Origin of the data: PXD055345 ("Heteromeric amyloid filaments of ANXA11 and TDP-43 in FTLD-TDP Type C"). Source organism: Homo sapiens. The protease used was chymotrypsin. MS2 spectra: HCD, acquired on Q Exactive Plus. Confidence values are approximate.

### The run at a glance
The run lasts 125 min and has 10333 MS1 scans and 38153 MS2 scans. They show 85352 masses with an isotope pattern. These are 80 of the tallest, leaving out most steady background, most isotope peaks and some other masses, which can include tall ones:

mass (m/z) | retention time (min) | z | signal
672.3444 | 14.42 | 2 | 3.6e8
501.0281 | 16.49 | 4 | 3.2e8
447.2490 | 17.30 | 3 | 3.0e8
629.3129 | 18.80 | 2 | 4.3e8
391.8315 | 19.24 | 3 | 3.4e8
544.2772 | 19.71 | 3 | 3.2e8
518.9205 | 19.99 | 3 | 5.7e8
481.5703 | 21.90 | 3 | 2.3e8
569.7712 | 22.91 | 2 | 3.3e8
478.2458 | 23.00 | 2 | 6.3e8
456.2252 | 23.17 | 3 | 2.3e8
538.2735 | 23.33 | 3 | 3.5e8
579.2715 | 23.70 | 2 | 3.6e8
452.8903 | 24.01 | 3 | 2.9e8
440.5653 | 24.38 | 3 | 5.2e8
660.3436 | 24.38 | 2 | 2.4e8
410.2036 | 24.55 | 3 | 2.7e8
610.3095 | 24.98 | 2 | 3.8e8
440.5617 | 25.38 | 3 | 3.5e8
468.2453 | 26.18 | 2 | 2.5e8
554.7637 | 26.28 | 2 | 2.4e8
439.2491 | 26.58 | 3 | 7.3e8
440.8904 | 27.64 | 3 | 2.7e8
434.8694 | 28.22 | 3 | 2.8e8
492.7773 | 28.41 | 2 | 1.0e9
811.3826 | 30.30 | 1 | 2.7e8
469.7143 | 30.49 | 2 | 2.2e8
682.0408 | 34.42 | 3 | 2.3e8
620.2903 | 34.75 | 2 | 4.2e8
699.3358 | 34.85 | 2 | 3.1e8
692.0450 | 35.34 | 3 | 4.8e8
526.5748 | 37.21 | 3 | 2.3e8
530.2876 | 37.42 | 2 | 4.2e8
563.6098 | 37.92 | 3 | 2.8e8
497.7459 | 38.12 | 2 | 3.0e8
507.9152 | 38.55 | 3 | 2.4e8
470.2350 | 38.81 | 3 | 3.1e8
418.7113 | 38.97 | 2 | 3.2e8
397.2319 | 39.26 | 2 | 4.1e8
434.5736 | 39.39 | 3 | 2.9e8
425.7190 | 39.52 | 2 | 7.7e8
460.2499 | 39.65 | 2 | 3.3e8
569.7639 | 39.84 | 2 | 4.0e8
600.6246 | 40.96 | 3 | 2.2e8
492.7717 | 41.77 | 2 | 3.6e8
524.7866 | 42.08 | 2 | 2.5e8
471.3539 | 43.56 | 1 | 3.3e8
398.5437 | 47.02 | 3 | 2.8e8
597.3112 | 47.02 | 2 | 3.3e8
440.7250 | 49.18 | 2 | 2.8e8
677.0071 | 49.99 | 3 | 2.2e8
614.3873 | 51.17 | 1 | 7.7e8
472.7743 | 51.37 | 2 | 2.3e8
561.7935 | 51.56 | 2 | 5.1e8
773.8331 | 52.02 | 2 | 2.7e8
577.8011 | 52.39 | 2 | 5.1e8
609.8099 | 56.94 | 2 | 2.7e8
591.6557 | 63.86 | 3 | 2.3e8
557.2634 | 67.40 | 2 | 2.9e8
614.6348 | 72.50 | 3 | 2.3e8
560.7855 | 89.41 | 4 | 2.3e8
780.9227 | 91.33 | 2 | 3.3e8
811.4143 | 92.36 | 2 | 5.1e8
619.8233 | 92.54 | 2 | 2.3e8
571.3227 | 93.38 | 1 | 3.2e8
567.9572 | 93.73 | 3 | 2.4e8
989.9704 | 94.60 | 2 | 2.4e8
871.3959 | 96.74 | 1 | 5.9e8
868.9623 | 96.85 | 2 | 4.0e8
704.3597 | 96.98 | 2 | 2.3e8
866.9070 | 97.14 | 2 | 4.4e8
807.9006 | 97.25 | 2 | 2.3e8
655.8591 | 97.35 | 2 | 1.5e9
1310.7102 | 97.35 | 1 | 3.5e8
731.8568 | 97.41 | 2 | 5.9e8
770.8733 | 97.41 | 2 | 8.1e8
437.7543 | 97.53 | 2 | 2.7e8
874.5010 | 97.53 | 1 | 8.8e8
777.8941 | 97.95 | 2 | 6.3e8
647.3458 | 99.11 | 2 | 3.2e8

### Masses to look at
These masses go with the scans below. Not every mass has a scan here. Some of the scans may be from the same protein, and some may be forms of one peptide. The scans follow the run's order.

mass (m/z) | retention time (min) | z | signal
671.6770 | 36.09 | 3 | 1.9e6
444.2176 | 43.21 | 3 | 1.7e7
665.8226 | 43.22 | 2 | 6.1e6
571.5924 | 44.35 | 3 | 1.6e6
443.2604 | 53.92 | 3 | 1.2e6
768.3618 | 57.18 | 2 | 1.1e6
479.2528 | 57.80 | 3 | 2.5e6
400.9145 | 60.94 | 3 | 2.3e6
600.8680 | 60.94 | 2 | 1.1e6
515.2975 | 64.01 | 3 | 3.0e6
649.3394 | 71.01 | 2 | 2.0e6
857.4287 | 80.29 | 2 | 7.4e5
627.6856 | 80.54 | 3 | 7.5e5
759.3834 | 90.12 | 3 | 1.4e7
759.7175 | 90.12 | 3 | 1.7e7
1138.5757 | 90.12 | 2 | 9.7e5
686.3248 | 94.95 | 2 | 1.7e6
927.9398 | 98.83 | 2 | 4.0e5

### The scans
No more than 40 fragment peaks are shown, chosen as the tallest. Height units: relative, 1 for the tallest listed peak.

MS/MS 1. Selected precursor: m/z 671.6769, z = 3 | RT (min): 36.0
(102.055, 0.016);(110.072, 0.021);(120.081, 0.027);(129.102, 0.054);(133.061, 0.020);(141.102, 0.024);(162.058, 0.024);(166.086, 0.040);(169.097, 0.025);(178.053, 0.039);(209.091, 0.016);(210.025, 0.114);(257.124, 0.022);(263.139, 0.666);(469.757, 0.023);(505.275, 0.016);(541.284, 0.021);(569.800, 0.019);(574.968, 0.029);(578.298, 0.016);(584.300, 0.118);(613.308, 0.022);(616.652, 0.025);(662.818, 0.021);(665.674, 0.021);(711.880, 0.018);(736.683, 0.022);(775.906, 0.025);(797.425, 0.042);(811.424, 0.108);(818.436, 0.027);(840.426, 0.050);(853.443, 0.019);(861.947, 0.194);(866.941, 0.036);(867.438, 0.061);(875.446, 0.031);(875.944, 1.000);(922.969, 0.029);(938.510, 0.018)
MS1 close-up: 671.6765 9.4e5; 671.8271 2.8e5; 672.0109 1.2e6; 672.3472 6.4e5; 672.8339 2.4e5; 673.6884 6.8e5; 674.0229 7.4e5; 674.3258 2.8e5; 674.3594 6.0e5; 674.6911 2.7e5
Ions assigned:
| m/z | ion |
|---|---|
| 166.086 | y1 +F |
| 263.139 | y2 +P |
| 875.446 | y9 |
| 922.969 | y18^2+ |
| 169.097 | b2 +AP |
| 938.510 | b9 |
| 469.757 | b9^2+ |
| 505.275 | b10^2+ +A |
| 569.800 | b11^2+ +E |
| 711.880 | b14^2+ +GAR |
| 775.906 | b16^2+ +GA |
| 811.424 | b17^2+ +A |
| 875.944 | b18^2+ +E |
| 866.941 | b18-H2O^2+ |
| 867.438 | b18-NH3^2+ |
| 141.102 | a2 |
| 665.674 | parent-H2O^3+ |
| 102.055 | immonium E |
| 120.081 | immonium F |
Peptide: APVKRAEGEAEGARGAAEPF
How sure: fairly confident

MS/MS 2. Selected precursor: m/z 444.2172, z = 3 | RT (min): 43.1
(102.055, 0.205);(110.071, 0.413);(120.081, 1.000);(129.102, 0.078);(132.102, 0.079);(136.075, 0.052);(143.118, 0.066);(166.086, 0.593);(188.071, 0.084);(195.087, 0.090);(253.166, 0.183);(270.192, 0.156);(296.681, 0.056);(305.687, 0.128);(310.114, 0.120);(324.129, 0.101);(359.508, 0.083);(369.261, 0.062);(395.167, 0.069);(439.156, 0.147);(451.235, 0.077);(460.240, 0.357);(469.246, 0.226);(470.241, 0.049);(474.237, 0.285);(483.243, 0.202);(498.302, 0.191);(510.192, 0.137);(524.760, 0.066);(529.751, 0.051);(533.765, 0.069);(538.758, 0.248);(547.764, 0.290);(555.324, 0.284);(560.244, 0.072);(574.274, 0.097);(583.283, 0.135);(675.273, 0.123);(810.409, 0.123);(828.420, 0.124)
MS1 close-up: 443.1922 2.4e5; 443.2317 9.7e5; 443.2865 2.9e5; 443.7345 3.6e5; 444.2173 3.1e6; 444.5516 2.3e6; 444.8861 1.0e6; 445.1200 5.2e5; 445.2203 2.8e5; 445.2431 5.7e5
Ions assigned:
| m/z | ion |
|---|---|
| 166.086 | y1 +F |
| 560.244 | y5 |
| 675.273 | y6 +D |
| 270.192 | b2 +LR |
| 369.261 | b3 +V |
| 498.302 | b4 +E |
| 555.324 | b5 +G |
| 828.420 | b8 +TDG |
| 483.243 | b9^2+ +H |
| 547.764 | b10^2+ +E |
| 583.283 | b11^2+ +A |
| 253.166 | b2-NH3 |
| 810.409 | b8-H2O |
| 474.237 | b9-H2O^2+ |
| 538.758 | b10-H2O^2+ |
| 574.274 | b11-H2O^2+ |
| 195.087 | GH internal |
| 310.114 | DGH internal |
| 324.129 | GHE internal |
| 395.167 | GHEA internal |
| 439.156 | DGHE internal |
| 102.055 | immonium E |
| 110.071 | immonium H |
| 120.081 | immonium F |
Peptide: LRVEGTDGHEAF
How sure: confident

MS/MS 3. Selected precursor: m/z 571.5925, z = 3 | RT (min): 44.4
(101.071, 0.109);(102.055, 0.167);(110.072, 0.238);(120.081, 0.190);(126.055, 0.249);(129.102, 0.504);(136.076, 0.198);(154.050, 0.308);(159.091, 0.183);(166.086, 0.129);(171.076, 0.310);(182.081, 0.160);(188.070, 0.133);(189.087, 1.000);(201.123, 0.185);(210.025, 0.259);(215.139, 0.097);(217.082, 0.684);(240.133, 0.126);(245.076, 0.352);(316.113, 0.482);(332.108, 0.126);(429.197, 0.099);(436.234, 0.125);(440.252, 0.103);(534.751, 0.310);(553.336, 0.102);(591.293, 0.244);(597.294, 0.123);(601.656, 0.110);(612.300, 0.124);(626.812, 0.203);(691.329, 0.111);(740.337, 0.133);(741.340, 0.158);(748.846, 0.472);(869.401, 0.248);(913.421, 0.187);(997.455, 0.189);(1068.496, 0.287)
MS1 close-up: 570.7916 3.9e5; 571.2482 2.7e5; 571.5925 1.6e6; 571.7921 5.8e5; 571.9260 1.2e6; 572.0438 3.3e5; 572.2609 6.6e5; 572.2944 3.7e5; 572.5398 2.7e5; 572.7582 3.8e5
Ions assigned:
| m/z | ion |
|---|---|
| 612.300 | y4 |
| 741.340 | y5 +E |
| 869.401 | y6 +Q |
| 997.455 | y7 +Q |
| 1068.496 | y8 +A |
| 534.751 | y8^2+ |
| 591.293 | y9^2+ +L |
| 626.812 | y10^2+ +A |
| 691.329 | y11^2+ +E |
| 748.846 | y12^2+ +D |
| 217.082 | b2 +SE |
| 332.108 | b3 +D |
| 740.337 | y12-NH3^2+ |
| 189.087 | a2 |
| 245.076 | ED internal |
| 316.113 | DEA internal |
| 429.197 | DEAL internal |
| 101.071 | immonium Q |
| 102.055 | immonium E |
| 110.072 | immonium H |
| 159.091 | immonium W |
Peptide: SEDEALAQQENRHW
How sure: confident

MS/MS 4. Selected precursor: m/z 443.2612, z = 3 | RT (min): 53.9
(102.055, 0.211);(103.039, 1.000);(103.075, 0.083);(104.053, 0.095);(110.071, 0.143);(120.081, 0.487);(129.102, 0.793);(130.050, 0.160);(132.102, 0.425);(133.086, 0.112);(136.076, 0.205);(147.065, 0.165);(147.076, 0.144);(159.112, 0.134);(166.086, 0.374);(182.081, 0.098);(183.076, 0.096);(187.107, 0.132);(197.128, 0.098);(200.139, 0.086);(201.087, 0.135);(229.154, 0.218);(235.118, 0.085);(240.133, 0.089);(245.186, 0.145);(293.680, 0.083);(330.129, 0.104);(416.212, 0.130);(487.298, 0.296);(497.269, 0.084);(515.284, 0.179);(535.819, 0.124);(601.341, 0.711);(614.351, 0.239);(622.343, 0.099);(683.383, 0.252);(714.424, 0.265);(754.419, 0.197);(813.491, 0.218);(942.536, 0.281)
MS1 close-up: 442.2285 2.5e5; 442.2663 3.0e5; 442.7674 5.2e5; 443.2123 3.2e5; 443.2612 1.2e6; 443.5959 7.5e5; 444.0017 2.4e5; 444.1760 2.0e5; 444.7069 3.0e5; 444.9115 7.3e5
Ions assigned:
| m/z | ion |
|---|---|
| 147.076 | y1 +Q |
| 487.298 | y4 +ARI |
| 601.341 | y5 +N |
| 714.424 | y6 +L |
| 813.491 | y7 +V |
| 942.536 | y8 +E |
| 535.819 | y9^2+ +K |
| 187.107 | b2 +VS |
| 515.284 | b5 +AKE |
| 614.351 | b6 +V |
| 130.050 | y1-NH3 |
| 240.133 | b3-H2O |
| 497.269 | b5-H2O |
| 159.112 | a2 |
| 416.212 | SAKE internal |
| 102.055 | immonium E |
Peptide: VSAKEVLNARIQ
How sure: confident

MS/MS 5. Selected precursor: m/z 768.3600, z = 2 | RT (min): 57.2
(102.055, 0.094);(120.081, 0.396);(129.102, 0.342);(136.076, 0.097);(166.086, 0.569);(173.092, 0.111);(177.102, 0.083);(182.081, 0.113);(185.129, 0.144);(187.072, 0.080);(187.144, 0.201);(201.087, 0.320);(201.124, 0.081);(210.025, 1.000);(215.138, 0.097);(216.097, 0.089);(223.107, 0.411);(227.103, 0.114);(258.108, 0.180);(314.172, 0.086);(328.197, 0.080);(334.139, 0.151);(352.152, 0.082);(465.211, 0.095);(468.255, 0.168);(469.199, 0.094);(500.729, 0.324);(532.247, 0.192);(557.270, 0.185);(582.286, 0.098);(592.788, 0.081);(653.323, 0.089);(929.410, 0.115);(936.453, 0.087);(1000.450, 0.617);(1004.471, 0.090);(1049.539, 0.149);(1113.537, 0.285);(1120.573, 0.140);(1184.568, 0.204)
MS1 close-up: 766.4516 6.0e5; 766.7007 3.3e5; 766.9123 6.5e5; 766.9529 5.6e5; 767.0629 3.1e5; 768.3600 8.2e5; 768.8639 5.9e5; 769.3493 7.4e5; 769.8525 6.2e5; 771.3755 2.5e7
Ions assigned:
| m/z | ion |
|---|---|
| 166.086 | y1 +F |
| 223.107 | y2 +G |
| 352.152 | y3 +E |
| 1004.471 | y11 |
| 328.197 | b3 +KAQ |
| 532.247 | b5 +GM(+15.99) |
| 929.410 | b10 |
| 465.211 | b10^2+ |
| 1000.450 | b11 +A |
| 500.729 | b11^2+ |
| 1113.537 | b12 +L |
| 557.270 | b12^2+ |
| 1184.568 | b13 +A |
| 592.788 | b13^2+ |
| 334.139 | y3-H2O |
| 468.255 | b5-CH4SO |
| 936.453 | b11-CH4SO |
| 1049.539 | b12-CH4SO |
| 1120.573 | b13-CH4SO |
| 173.092 | AE-CO internal |
| 185.129 | AL internal |
| 187.072 | EG internal |
| 201.087 | AE internal |
| 227.103 | PE internal |
| 258.108 | AEG internal |
| 314.172 | LAE internal |
| 102.055 | immonium E |
| 120.081 | immonium F |
Peptide: KAQGM(+15.99)PEGGGALAEGF
How sure: confident

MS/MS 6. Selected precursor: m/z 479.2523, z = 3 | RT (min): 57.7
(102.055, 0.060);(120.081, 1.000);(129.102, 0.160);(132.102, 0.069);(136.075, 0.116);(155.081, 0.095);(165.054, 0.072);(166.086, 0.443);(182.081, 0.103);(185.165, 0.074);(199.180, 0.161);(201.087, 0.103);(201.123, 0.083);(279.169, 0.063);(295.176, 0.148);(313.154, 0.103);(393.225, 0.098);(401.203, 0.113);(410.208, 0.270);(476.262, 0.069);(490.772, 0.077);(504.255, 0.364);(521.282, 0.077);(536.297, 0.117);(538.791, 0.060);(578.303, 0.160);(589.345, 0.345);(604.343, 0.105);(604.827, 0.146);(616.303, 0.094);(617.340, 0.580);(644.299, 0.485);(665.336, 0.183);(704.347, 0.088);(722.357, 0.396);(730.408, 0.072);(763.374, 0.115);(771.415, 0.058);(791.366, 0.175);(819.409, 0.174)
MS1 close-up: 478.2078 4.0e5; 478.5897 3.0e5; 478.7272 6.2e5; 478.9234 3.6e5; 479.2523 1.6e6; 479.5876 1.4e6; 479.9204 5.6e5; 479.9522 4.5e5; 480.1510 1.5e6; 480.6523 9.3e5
Ions assigned:
| m/z | ion |
|---|---|
| 166.086 | y1 +F |
| 393.225 | y3 +AR |
| 521.282 | y4 +Q |
| 578.303 | y5 +G |
| 665.336 | y6 +S |
| 722.357 | y7 +G |
| 819.409 | y8 +P |
| 410.208 | y8^2+ |
| 504.255 | b4 |
| 617.340 | b5 +L |
| 771.415 | b7 +PG |
| 704.347 | y7-H2O |
| 401.203 | y8-H2O^2+ |
| 476.262 | a4 |
| 589.345 | a5 |
| 155.081 | PG internal |
| 201.087 | EA internal |
| 102.055 | immonium E |
| 120.081 | immonium F |
Peptide: FREALPGSGQARF
How sure: confident

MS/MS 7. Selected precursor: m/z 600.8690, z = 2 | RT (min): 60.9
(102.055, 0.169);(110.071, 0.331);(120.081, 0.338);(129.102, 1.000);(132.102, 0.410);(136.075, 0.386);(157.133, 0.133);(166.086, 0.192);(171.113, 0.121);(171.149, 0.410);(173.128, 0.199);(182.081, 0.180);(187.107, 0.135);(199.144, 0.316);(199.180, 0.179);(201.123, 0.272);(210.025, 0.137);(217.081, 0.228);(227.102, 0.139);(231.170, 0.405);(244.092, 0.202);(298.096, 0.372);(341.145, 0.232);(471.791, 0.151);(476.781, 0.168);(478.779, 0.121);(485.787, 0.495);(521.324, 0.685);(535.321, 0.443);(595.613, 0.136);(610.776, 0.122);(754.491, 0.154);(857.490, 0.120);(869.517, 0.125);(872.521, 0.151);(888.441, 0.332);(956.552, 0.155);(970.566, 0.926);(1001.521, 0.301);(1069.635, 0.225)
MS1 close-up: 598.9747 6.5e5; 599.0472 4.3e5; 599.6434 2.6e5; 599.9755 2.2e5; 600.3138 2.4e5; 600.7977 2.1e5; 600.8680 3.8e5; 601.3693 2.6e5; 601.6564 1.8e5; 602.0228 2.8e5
Ions assigned:
| m/z | ion |
|---|---|
| 132.102 | y1 +L |
| 231.170 | y2 +V |
| 872.521 | y8 |
| 201.123 | b2 +LS |
| 754.491 | b7 |
| 970.566 | b9 +SE |
| 485.787 | b9^2+ |
| 1069.635 | b10 +V |
| 535.321 | b10^2+ |
| 476.781 | b9-H2O^2+ |
| 173.128 | a2 |
| 102.055 | immonium E |
Peptide: LSKVRGISEVL
How sure: confident

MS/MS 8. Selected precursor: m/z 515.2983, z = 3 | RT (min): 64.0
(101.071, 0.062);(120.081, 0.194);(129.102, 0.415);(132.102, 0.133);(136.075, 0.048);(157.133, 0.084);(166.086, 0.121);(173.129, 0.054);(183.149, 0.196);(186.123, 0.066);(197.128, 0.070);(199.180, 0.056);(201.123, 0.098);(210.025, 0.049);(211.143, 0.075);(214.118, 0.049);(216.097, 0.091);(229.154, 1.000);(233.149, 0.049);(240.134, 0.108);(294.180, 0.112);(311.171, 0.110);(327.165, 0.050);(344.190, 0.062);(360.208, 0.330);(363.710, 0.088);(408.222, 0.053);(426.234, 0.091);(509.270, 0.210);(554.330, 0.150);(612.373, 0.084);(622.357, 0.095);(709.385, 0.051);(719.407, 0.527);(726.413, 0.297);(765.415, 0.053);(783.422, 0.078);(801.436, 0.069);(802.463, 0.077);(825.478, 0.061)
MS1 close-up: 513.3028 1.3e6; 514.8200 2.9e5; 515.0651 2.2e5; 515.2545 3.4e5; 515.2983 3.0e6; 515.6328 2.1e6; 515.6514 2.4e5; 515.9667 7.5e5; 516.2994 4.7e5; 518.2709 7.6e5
Ions assigned:
| m/z | ion |
|---|---|
| 166.086 | y1 +F |
| 294.180 | y2 +K |
| 509.270 | y4 +SQ |
| 622.357 | y5 +I |
| 719.407 | y6 +P |
| 360.208 | y6^2+ |
| 612.373 | b6 |
| 726.413 | b7 +N |
| 363.710 | b7^2+ |
| 825.478 | b8 +V |
| 211.143 | b2-NH3 |
| 709.385 | b7-NH3 |
| 173.129 | IS-CO internal |
| 186.123 | VN-CO internal |
| 197.128 | PV internal |
| 201.123 | IS internal |
| 214.118 | VN internal |
| 216.097 | SQ internal |
| 311.171 | PVN internal |
| 344.190 | SQK internal |
| 426.234 | PISQ internal |
| 554.330 | PISQK internal |
| 101.071 | immonium Q |
| 120.081 | immonium F |
Peptide: VKSTPVNVPISQKF
How sure: confident

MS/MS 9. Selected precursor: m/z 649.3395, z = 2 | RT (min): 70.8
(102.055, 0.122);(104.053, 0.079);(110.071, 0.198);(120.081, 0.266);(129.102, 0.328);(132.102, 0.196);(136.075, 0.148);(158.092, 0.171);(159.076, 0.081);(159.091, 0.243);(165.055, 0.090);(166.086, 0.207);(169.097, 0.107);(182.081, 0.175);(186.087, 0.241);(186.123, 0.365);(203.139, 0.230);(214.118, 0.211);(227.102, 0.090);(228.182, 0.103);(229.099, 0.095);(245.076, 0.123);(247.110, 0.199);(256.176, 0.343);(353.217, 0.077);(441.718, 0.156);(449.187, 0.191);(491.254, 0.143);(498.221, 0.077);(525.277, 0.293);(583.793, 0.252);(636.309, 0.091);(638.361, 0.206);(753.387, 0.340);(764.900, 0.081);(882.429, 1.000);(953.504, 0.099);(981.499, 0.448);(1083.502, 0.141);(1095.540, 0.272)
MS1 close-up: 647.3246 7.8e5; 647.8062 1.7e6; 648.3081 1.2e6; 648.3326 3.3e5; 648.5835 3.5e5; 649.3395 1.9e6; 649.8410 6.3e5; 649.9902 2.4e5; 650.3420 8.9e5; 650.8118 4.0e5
Ions assigned:
| m/z | ion |
|---|---|
| 132.102 | y1 +L |
| 203.139 | y2 +A |
| 256.176 | b2 +RV |
| 525.277 | b5 +PGD |
| 638.361 | b6 +I |
| 753.387 | b7 +D |
| 882.429 | b8 +E |
| 441.718 | b8^2+ |
| 981.499 | b9 +V |
| 491.254 | b9^2+ |
| 1095.540 | b10 +N |
| 583.793 | b11^2+ +A |
| 228.182 | a2 |
| 953.504 | a9 |
| 158.092 | NA-CO internal |
| 186.087 | NA internal |
| 186.123 | VN-CO internal |
| 214.118 | VN internal |
| 245.076 | DE internal |
| 498.221 | PGDID internal |
| 102.055 | immonium E |
Peptide: RVPGDIDEVNAL
How sure: confident

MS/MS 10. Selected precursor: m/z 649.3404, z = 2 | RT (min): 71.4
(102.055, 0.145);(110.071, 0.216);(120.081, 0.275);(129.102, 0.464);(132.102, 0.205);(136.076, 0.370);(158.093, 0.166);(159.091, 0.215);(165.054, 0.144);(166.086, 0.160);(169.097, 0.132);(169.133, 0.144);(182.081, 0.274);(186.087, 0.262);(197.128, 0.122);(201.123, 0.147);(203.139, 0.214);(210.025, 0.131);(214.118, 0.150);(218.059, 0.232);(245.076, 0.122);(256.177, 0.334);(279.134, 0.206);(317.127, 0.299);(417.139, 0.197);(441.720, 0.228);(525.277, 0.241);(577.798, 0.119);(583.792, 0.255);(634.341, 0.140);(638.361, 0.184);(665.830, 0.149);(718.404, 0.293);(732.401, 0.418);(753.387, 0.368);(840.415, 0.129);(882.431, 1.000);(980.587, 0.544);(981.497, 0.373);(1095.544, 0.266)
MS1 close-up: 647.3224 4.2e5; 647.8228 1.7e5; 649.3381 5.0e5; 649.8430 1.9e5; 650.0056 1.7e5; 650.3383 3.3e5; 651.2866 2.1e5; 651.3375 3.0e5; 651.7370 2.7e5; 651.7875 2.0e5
The same precursor as scan 9. Recurring here: that scan's b7, b8, b8^2+, b9, b10, b11^2+, y1 and y2.
Ions assigned:
| m/z | ion |
|---|---|
| 132.102 | y1 +L |
| 203.139 | y2 +A |
| 256.177 | b2 +RV |
| 525.277 | b5 +PGD |
| 638.361 | b6 +I |
| 753.387 | b7 +D |
| 882.431 | b8 +E |
| 441.720 | b8^2+ |
| 981.497 | b9 +V |
| 1095.544 | b10 +N |
| 583.792 | b11^2+ +A |
| 102.055 | immonium E |
Peptide: RVPGDIDEVNAL
How sure: confident

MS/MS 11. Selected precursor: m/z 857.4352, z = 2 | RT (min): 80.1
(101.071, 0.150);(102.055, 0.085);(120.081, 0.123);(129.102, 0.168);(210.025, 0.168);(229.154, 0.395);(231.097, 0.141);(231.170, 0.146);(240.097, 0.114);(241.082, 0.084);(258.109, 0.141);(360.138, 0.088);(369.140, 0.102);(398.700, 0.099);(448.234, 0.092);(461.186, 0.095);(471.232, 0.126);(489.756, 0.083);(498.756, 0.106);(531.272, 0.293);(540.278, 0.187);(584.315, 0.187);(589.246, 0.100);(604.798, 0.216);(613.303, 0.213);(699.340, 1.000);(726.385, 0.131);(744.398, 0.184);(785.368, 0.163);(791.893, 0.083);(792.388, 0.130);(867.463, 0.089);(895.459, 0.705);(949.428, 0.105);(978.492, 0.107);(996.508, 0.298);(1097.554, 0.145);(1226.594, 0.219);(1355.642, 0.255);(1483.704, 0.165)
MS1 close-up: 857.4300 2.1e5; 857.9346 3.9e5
Ions assigned:
| m/z | ion |
|---|---|
| 231.170 | y2 +VL |
| 471.232 | b4 |
| 584.315 | b5 +L |
| 699.340 | b6 +D |
| 398.700 | b7^2+ +P |
| 895.459 | b8 +V |
| 448.234 | b8^2+ |
| 996.508 | b9 +T |
| 498.756 | b9^2+ |
| 1097.554 | b10 +T |
| 1226.594 | b11 +E |
| 1355.642 | b12 +E |
| 1483.704 | b13 +Q |
| 791.893 | b14^2+ +V |
| 978.492 | b9-H2O |
| 489.756 | b9-H2O^2+ |
| 540.278 | b10-H2O^2+ |
| 604.798 | b11-H2O^2+ |
| 867.463 | a8 |
| 231.097 | TE internal |
| 240.097 | EQ-H2O internal |
| 258.109 | EQ internal |
| 360.138 | TEE internal |
| 461.186 | TTEE internal |
| 101.071 | immonium Q |
| 102.055 | immonium E |
| 792.388 | b14^2+ iso1 |
Peptide: RNAELDPVTTEEQVL
How sure: confident

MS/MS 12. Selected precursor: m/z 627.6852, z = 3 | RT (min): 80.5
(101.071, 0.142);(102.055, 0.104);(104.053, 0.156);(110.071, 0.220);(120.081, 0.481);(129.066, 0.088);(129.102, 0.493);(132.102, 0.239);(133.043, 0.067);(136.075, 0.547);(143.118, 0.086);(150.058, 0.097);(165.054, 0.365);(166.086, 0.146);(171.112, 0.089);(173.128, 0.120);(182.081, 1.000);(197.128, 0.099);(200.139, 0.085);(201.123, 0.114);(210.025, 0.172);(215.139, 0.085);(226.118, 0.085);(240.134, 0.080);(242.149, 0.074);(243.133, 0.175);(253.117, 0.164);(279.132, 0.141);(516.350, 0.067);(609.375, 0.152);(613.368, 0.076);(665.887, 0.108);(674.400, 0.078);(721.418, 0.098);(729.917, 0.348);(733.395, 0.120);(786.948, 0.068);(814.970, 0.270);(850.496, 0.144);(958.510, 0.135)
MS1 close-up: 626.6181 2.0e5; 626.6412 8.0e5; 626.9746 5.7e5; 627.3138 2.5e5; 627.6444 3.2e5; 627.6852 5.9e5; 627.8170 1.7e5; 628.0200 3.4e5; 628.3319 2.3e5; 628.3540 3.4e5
Ions assigned:
| m/z | ion |
|---|---|
| 182.081 | y1 +Y |
| 253.117 | y2 +A |
| 201.123 | b2 +VT |
| 665.887 | b12^2+ |
| 729.917 | b13^2+ +Q |
| 814.970 | b15^2+ +LG |
| 850.496 | b16^2+ +A |
| 173.128 | a2 |
| 129.066 | GA internal |
| 143.118 | GI-CO internal |
| 171.112 | GI internal |
| 200.139 | AK internal |
| 242.149 | QL internal |
| 101.071 | immonium Q |
| 102.055 | immonium E |
| 120.081 | immonium F |
| 136.075 | immonium Y |
Peptide: VTAKKKIN(+0.98)GIFEQLGAY
How sure: leaning

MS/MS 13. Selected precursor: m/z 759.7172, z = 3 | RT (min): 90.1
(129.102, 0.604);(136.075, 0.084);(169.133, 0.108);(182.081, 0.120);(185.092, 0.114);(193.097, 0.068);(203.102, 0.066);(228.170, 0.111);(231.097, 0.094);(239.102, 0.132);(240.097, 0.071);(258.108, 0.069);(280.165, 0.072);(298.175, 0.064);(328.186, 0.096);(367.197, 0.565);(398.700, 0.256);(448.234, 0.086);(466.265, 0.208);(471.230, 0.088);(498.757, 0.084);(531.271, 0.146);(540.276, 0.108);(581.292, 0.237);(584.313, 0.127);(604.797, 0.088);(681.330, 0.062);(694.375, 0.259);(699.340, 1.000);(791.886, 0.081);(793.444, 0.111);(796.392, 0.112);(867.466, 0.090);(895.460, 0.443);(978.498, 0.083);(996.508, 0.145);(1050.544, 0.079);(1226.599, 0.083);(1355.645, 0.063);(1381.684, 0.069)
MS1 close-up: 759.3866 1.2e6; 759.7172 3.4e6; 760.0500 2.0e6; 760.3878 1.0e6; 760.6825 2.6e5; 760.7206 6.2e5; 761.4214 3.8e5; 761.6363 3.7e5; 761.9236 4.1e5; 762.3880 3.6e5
Ions assigned:
| m/z | ion |
|---|---|
| 182.081 | y1 +Y |
| 239.102 | y2 +G |
| 367.197 | y3 +K |
| 466.265 | y4 +V |
| 581.292 | y5 +D |
| 694.375 | y6 +L |
| 793.444 | y7 +V |
| 1050.544 | y9 +EQ |
| 1381.684 | y12 +TTE |
| 471.230 | b4 |
| 584.313 | b5 +L |
| 699.340 | b6 +D |
| 796.392 | b7 +P |
| 398.700 | b7^2+ |
| 895.460 | b8 +V |
| 448.234 | b8^2+ |
| 996.508 | b9 +T |
| 498.757 | b9^2+ |
| 1226.599 | b11 +TE |
| 1355.645 | b12 +E |
| 791.886 | b14^2+ +QV |
| 681.330 | b6-H2O |
| 978.498 | b9-H2O |
| 540.276 | b10-H2O^2+ |
| 604.797 | b11-H2O^2+ |
| 867.466 | a8 |
| 185.092 | TT-H2O internal |
| 203.102 | TT internal |
| 228.170 | VK internal |
| 231.097 | TE internal |
| 240.097 | EQ-H2O internal |
| 258.108 | EQ internal |
| 280.165 | PVT-H2O internal |
| 298.175 | PVT internal |
| 328.186 | VLD internal |
| 136.075 | immonium Y |
Peptide: RNAELDPVTTEEQVLDVKGY as its M+1 isotope
How sure: confident

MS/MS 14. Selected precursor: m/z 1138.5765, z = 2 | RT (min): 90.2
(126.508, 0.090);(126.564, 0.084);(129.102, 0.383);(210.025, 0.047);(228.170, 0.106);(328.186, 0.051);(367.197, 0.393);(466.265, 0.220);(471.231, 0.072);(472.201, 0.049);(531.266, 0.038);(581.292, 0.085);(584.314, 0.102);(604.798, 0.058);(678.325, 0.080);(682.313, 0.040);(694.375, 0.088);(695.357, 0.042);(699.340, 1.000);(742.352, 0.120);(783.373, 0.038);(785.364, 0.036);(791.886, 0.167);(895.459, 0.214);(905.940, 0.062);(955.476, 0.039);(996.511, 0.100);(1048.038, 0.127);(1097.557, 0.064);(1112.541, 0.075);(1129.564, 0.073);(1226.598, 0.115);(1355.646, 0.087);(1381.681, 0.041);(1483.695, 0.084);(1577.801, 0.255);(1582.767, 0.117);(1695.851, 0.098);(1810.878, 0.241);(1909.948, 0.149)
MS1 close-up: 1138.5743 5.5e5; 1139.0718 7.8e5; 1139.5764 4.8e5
Against scan 11, this peptide measures about 562.28 Da heavier. Recurring here: scan 11's b6, b8, b9, b10, b11, b12, b13 and b14^2+.
Ions assigned:
| m/z | ion |
|---|---|
| 367.197 | y3 +KGY |
| 466.265 | y4 +V |
| 581.292 | y5 +D |
| 694.375 | y6 +L |
| 1381.681 | y12 |
| 1577.801 | y14 +PV |
| 471.231 | b4 |
| 584.314 | b5 +L |
| 699.340 | b6 +D |
| 895.459 | b8 +PV |
| 996.511 | b9 +T |
| 1097.557 | b10 +T |
| 1226.598 | b11 +E |
| 1355.646 | b12 +E |
| 678.325 | b12^2+ |
| 1483.695 | b13 +Q |
| 742.352 | b13^2+ |
| 1582.767 | b14 +V |
| 791.886 | b14^2+ |
| 1695.851 | b15 +L |
| 1810.878 | b16 +D |
| 905.940 | b16^2+ |
| 1909.948 | b17 +V |
| 955.476 | b17^2+ |
| 1048.038 | b19^2+ +KG |
| 682.313 | b6-NH3 |
| 604.798 | b11-H2O^2+ |
| 783.373 | b14-NH3^2+ |
| 1129.564 | parent-H2O^2+ |
| 228.170 | VK internal |
| 328.186 | VLD internal |
Peptide: RNAELDPVTTEEQVLDVKGY
How sure: confident

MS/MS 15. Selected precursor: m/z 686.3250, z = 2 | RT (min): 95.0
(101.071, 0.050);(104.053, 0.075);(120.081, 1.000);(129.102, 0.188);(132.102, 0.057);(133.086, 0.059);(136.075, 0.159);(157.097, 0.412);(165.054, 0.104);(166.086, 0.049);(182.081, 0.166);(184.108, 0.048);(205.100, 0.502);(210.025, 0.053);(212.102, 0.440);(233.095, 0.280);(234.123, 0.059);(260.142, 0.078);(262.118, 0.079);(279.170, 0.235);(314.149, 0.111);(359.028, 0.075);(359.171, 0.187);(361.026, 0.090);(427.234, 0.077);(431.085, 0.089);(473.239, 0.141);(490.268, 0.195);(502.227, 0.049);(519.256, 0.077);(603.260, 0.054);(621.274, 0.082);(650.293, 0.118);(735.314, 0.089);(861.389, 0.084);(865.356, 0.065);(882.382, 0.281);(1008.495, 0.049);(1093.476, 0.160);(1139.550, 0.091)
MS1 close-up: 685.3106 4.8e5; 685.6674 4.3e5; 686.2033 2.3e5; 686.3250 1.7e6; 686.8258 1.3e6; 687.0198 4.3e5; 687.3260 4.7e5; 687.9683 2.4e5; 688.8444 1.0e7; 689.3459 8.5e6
Ions assigned:
| m/z | ion |
|---|---|
| 132.102 | y1 +L |
| 279.170 | y2 +F |
| 490.268 | y4 +PN |
| 1139.550 | y9 |
| 233.095 | b2 +TM |
| 621.274 | b5 +MKE |
| 735.314 | b6 +N |
| 882.382 | b7 +F |
| 1093.476 | b9 +PN |
| 473.239 | y4-NH3 |
| 603.260 | b5-H2O |
| 865.356 | b7-NH3 |
| 205.100 | a2 |
| 184.108 | PN-CO internal |
| 212.102 | PN internal |
| 234.123 | NF-CO internal |
| 260.142 | MK internal |
| 262.118 | NF internal |
| 359.171 | NFP internal |
| 519.256 | KENF internal |
| 104.053 | immonium M |
| 120.081 | immonium F |
Peptide: TMMKENFPNFL
How sure: confident

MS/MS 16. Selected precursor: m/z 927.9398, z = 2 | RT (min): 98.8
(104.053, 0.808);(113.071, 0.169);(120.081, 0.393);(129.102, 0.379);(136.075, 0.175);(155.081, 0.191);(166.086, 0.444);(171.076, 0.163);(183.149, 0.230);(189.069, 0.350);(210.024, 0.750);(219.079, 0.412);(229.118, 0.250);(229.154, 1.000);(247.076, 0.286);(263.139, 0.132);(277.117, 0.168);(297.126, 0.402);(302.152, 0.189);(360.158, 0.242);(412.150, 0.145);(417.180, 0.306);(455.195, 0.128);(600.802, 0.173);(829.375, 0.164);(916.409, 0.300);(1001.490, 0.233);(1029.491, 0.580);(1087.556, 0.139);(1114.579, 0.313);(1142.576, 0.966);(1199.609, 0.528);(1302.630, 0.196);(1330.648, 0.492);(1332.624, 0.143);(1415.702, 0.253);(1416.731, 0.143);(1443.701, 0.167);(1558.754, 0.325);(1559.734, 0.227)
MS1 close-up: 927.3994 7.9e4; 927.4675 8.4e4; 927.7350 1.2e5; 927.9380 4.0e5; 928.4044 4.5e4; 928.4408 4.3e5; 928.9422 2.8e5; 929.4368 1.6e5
Ions assigned:
| m/z | ion |
|---|---|
| 166.086 | y1 +F |
| 297.126 | y2 +M |
| 412.150 | y3 +D |
| 829.375 | b7 |
| 916.409 | b8 +S |
| 1029.491 | b9 +I |
| 1142.576 | b10 +I |
| 1199.609 | b11 +G |
| 1330.648 | b12 +M |
| 1443.701 | b13 +I |
| 1558.754 | b14 +D |
| 455.195 | b4-H2O |
| 1114.579 | a10 |
| 189.069 | GM internal |
| 219.079 | DM-CO internal |
| 229.118 | ID internal |
| 247.076 | DM internal |
| 302.152 | IGM internal |
| 360.158 | MID internal |
| 417.180 | GMID internal |
| 104.053 | immonium M |
| 120.081 | immonium F |
Peptide: (+42.01)-SNTQAERSIIGMIDMF
How sure: confident

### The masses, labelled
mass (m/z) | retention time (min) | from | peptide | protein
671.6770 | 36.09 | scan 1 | APVKRAEGEAEGARGAAEPF | ARHGAP39
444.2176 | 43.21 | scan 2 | LRVEGTDGHEAF | MFN2
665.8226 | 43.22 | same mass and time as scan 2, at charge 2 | LRVEGTDGHEAF | MFN2
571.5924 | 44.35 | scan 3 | SEDEALAQQENRHW | ARHGAP39
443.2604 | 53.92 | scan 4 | VSAKEVLNARIQ | MFN2
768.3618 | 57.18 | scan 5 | KAQGM(+15.99)PEGGGALAEGF | MFN2
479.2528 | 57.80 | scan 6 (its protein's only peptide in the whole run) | FREALPGSGQARF | ABHD14B (rests on one peptide)
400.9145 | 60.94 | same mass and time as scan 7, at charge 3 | LSKVRGISEVL | MFN2
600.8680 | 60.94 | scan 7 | LSKVRGISEVL | MFN2
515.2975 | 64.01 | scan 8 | VKSTPVNVPISQKF | PDCD6IP
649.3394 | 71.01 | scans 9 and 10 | RVPGDIDEVNAL | ARHGAP39
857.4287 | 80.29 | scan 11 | RNAELDPVTTEEQVL | MFN2
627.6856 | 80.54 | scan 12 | VTAKKKIN(+0.98)GIFEQLGAY (uncertain) | MFN2, if the peptide is right
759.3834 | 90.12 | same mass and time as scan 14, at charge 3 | RNAELDPVTTEEQVLDVKGY | MFN2
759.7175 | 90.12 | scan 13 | RNAELDPVTTEEQVLDVKGY as its M+1 isotope | MFN2
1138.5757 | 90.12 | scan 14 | RNAELDPVTTEEQVLDVKGY | MFN2
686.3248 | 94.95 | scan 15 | TMMKENFPNFL | S100A7A (or a close relative)
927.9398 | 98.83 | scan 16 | (+42.01)-SNTQAERSIIGMIDMF | S100A7A (or a close relative)

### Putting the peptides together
- Scans 1, 3, 9 and 10: 3 peptides of Rho GTPase-activating protein 39 (ARHGAP39, Q9C0H5). These scans cover residues 534-553, 604-617 and 932-943 of its 1083 residues.
- Scans 2, 4, 5, 7, 11, 13 and 14: 6 peptides of Mitofusin-2 (MFN2, O95140). These scans cover residues 62-92, 134-145 and 304-331 of its 757 residues. Scan 12 may belong here too.
- Scans 15 and 16: 2 peptides of Protein S100-A7A (S100A7A, Q86SG5). These scans cover residues 2-17 and 34-44 of its 101 residues. Each could also come from a close relative.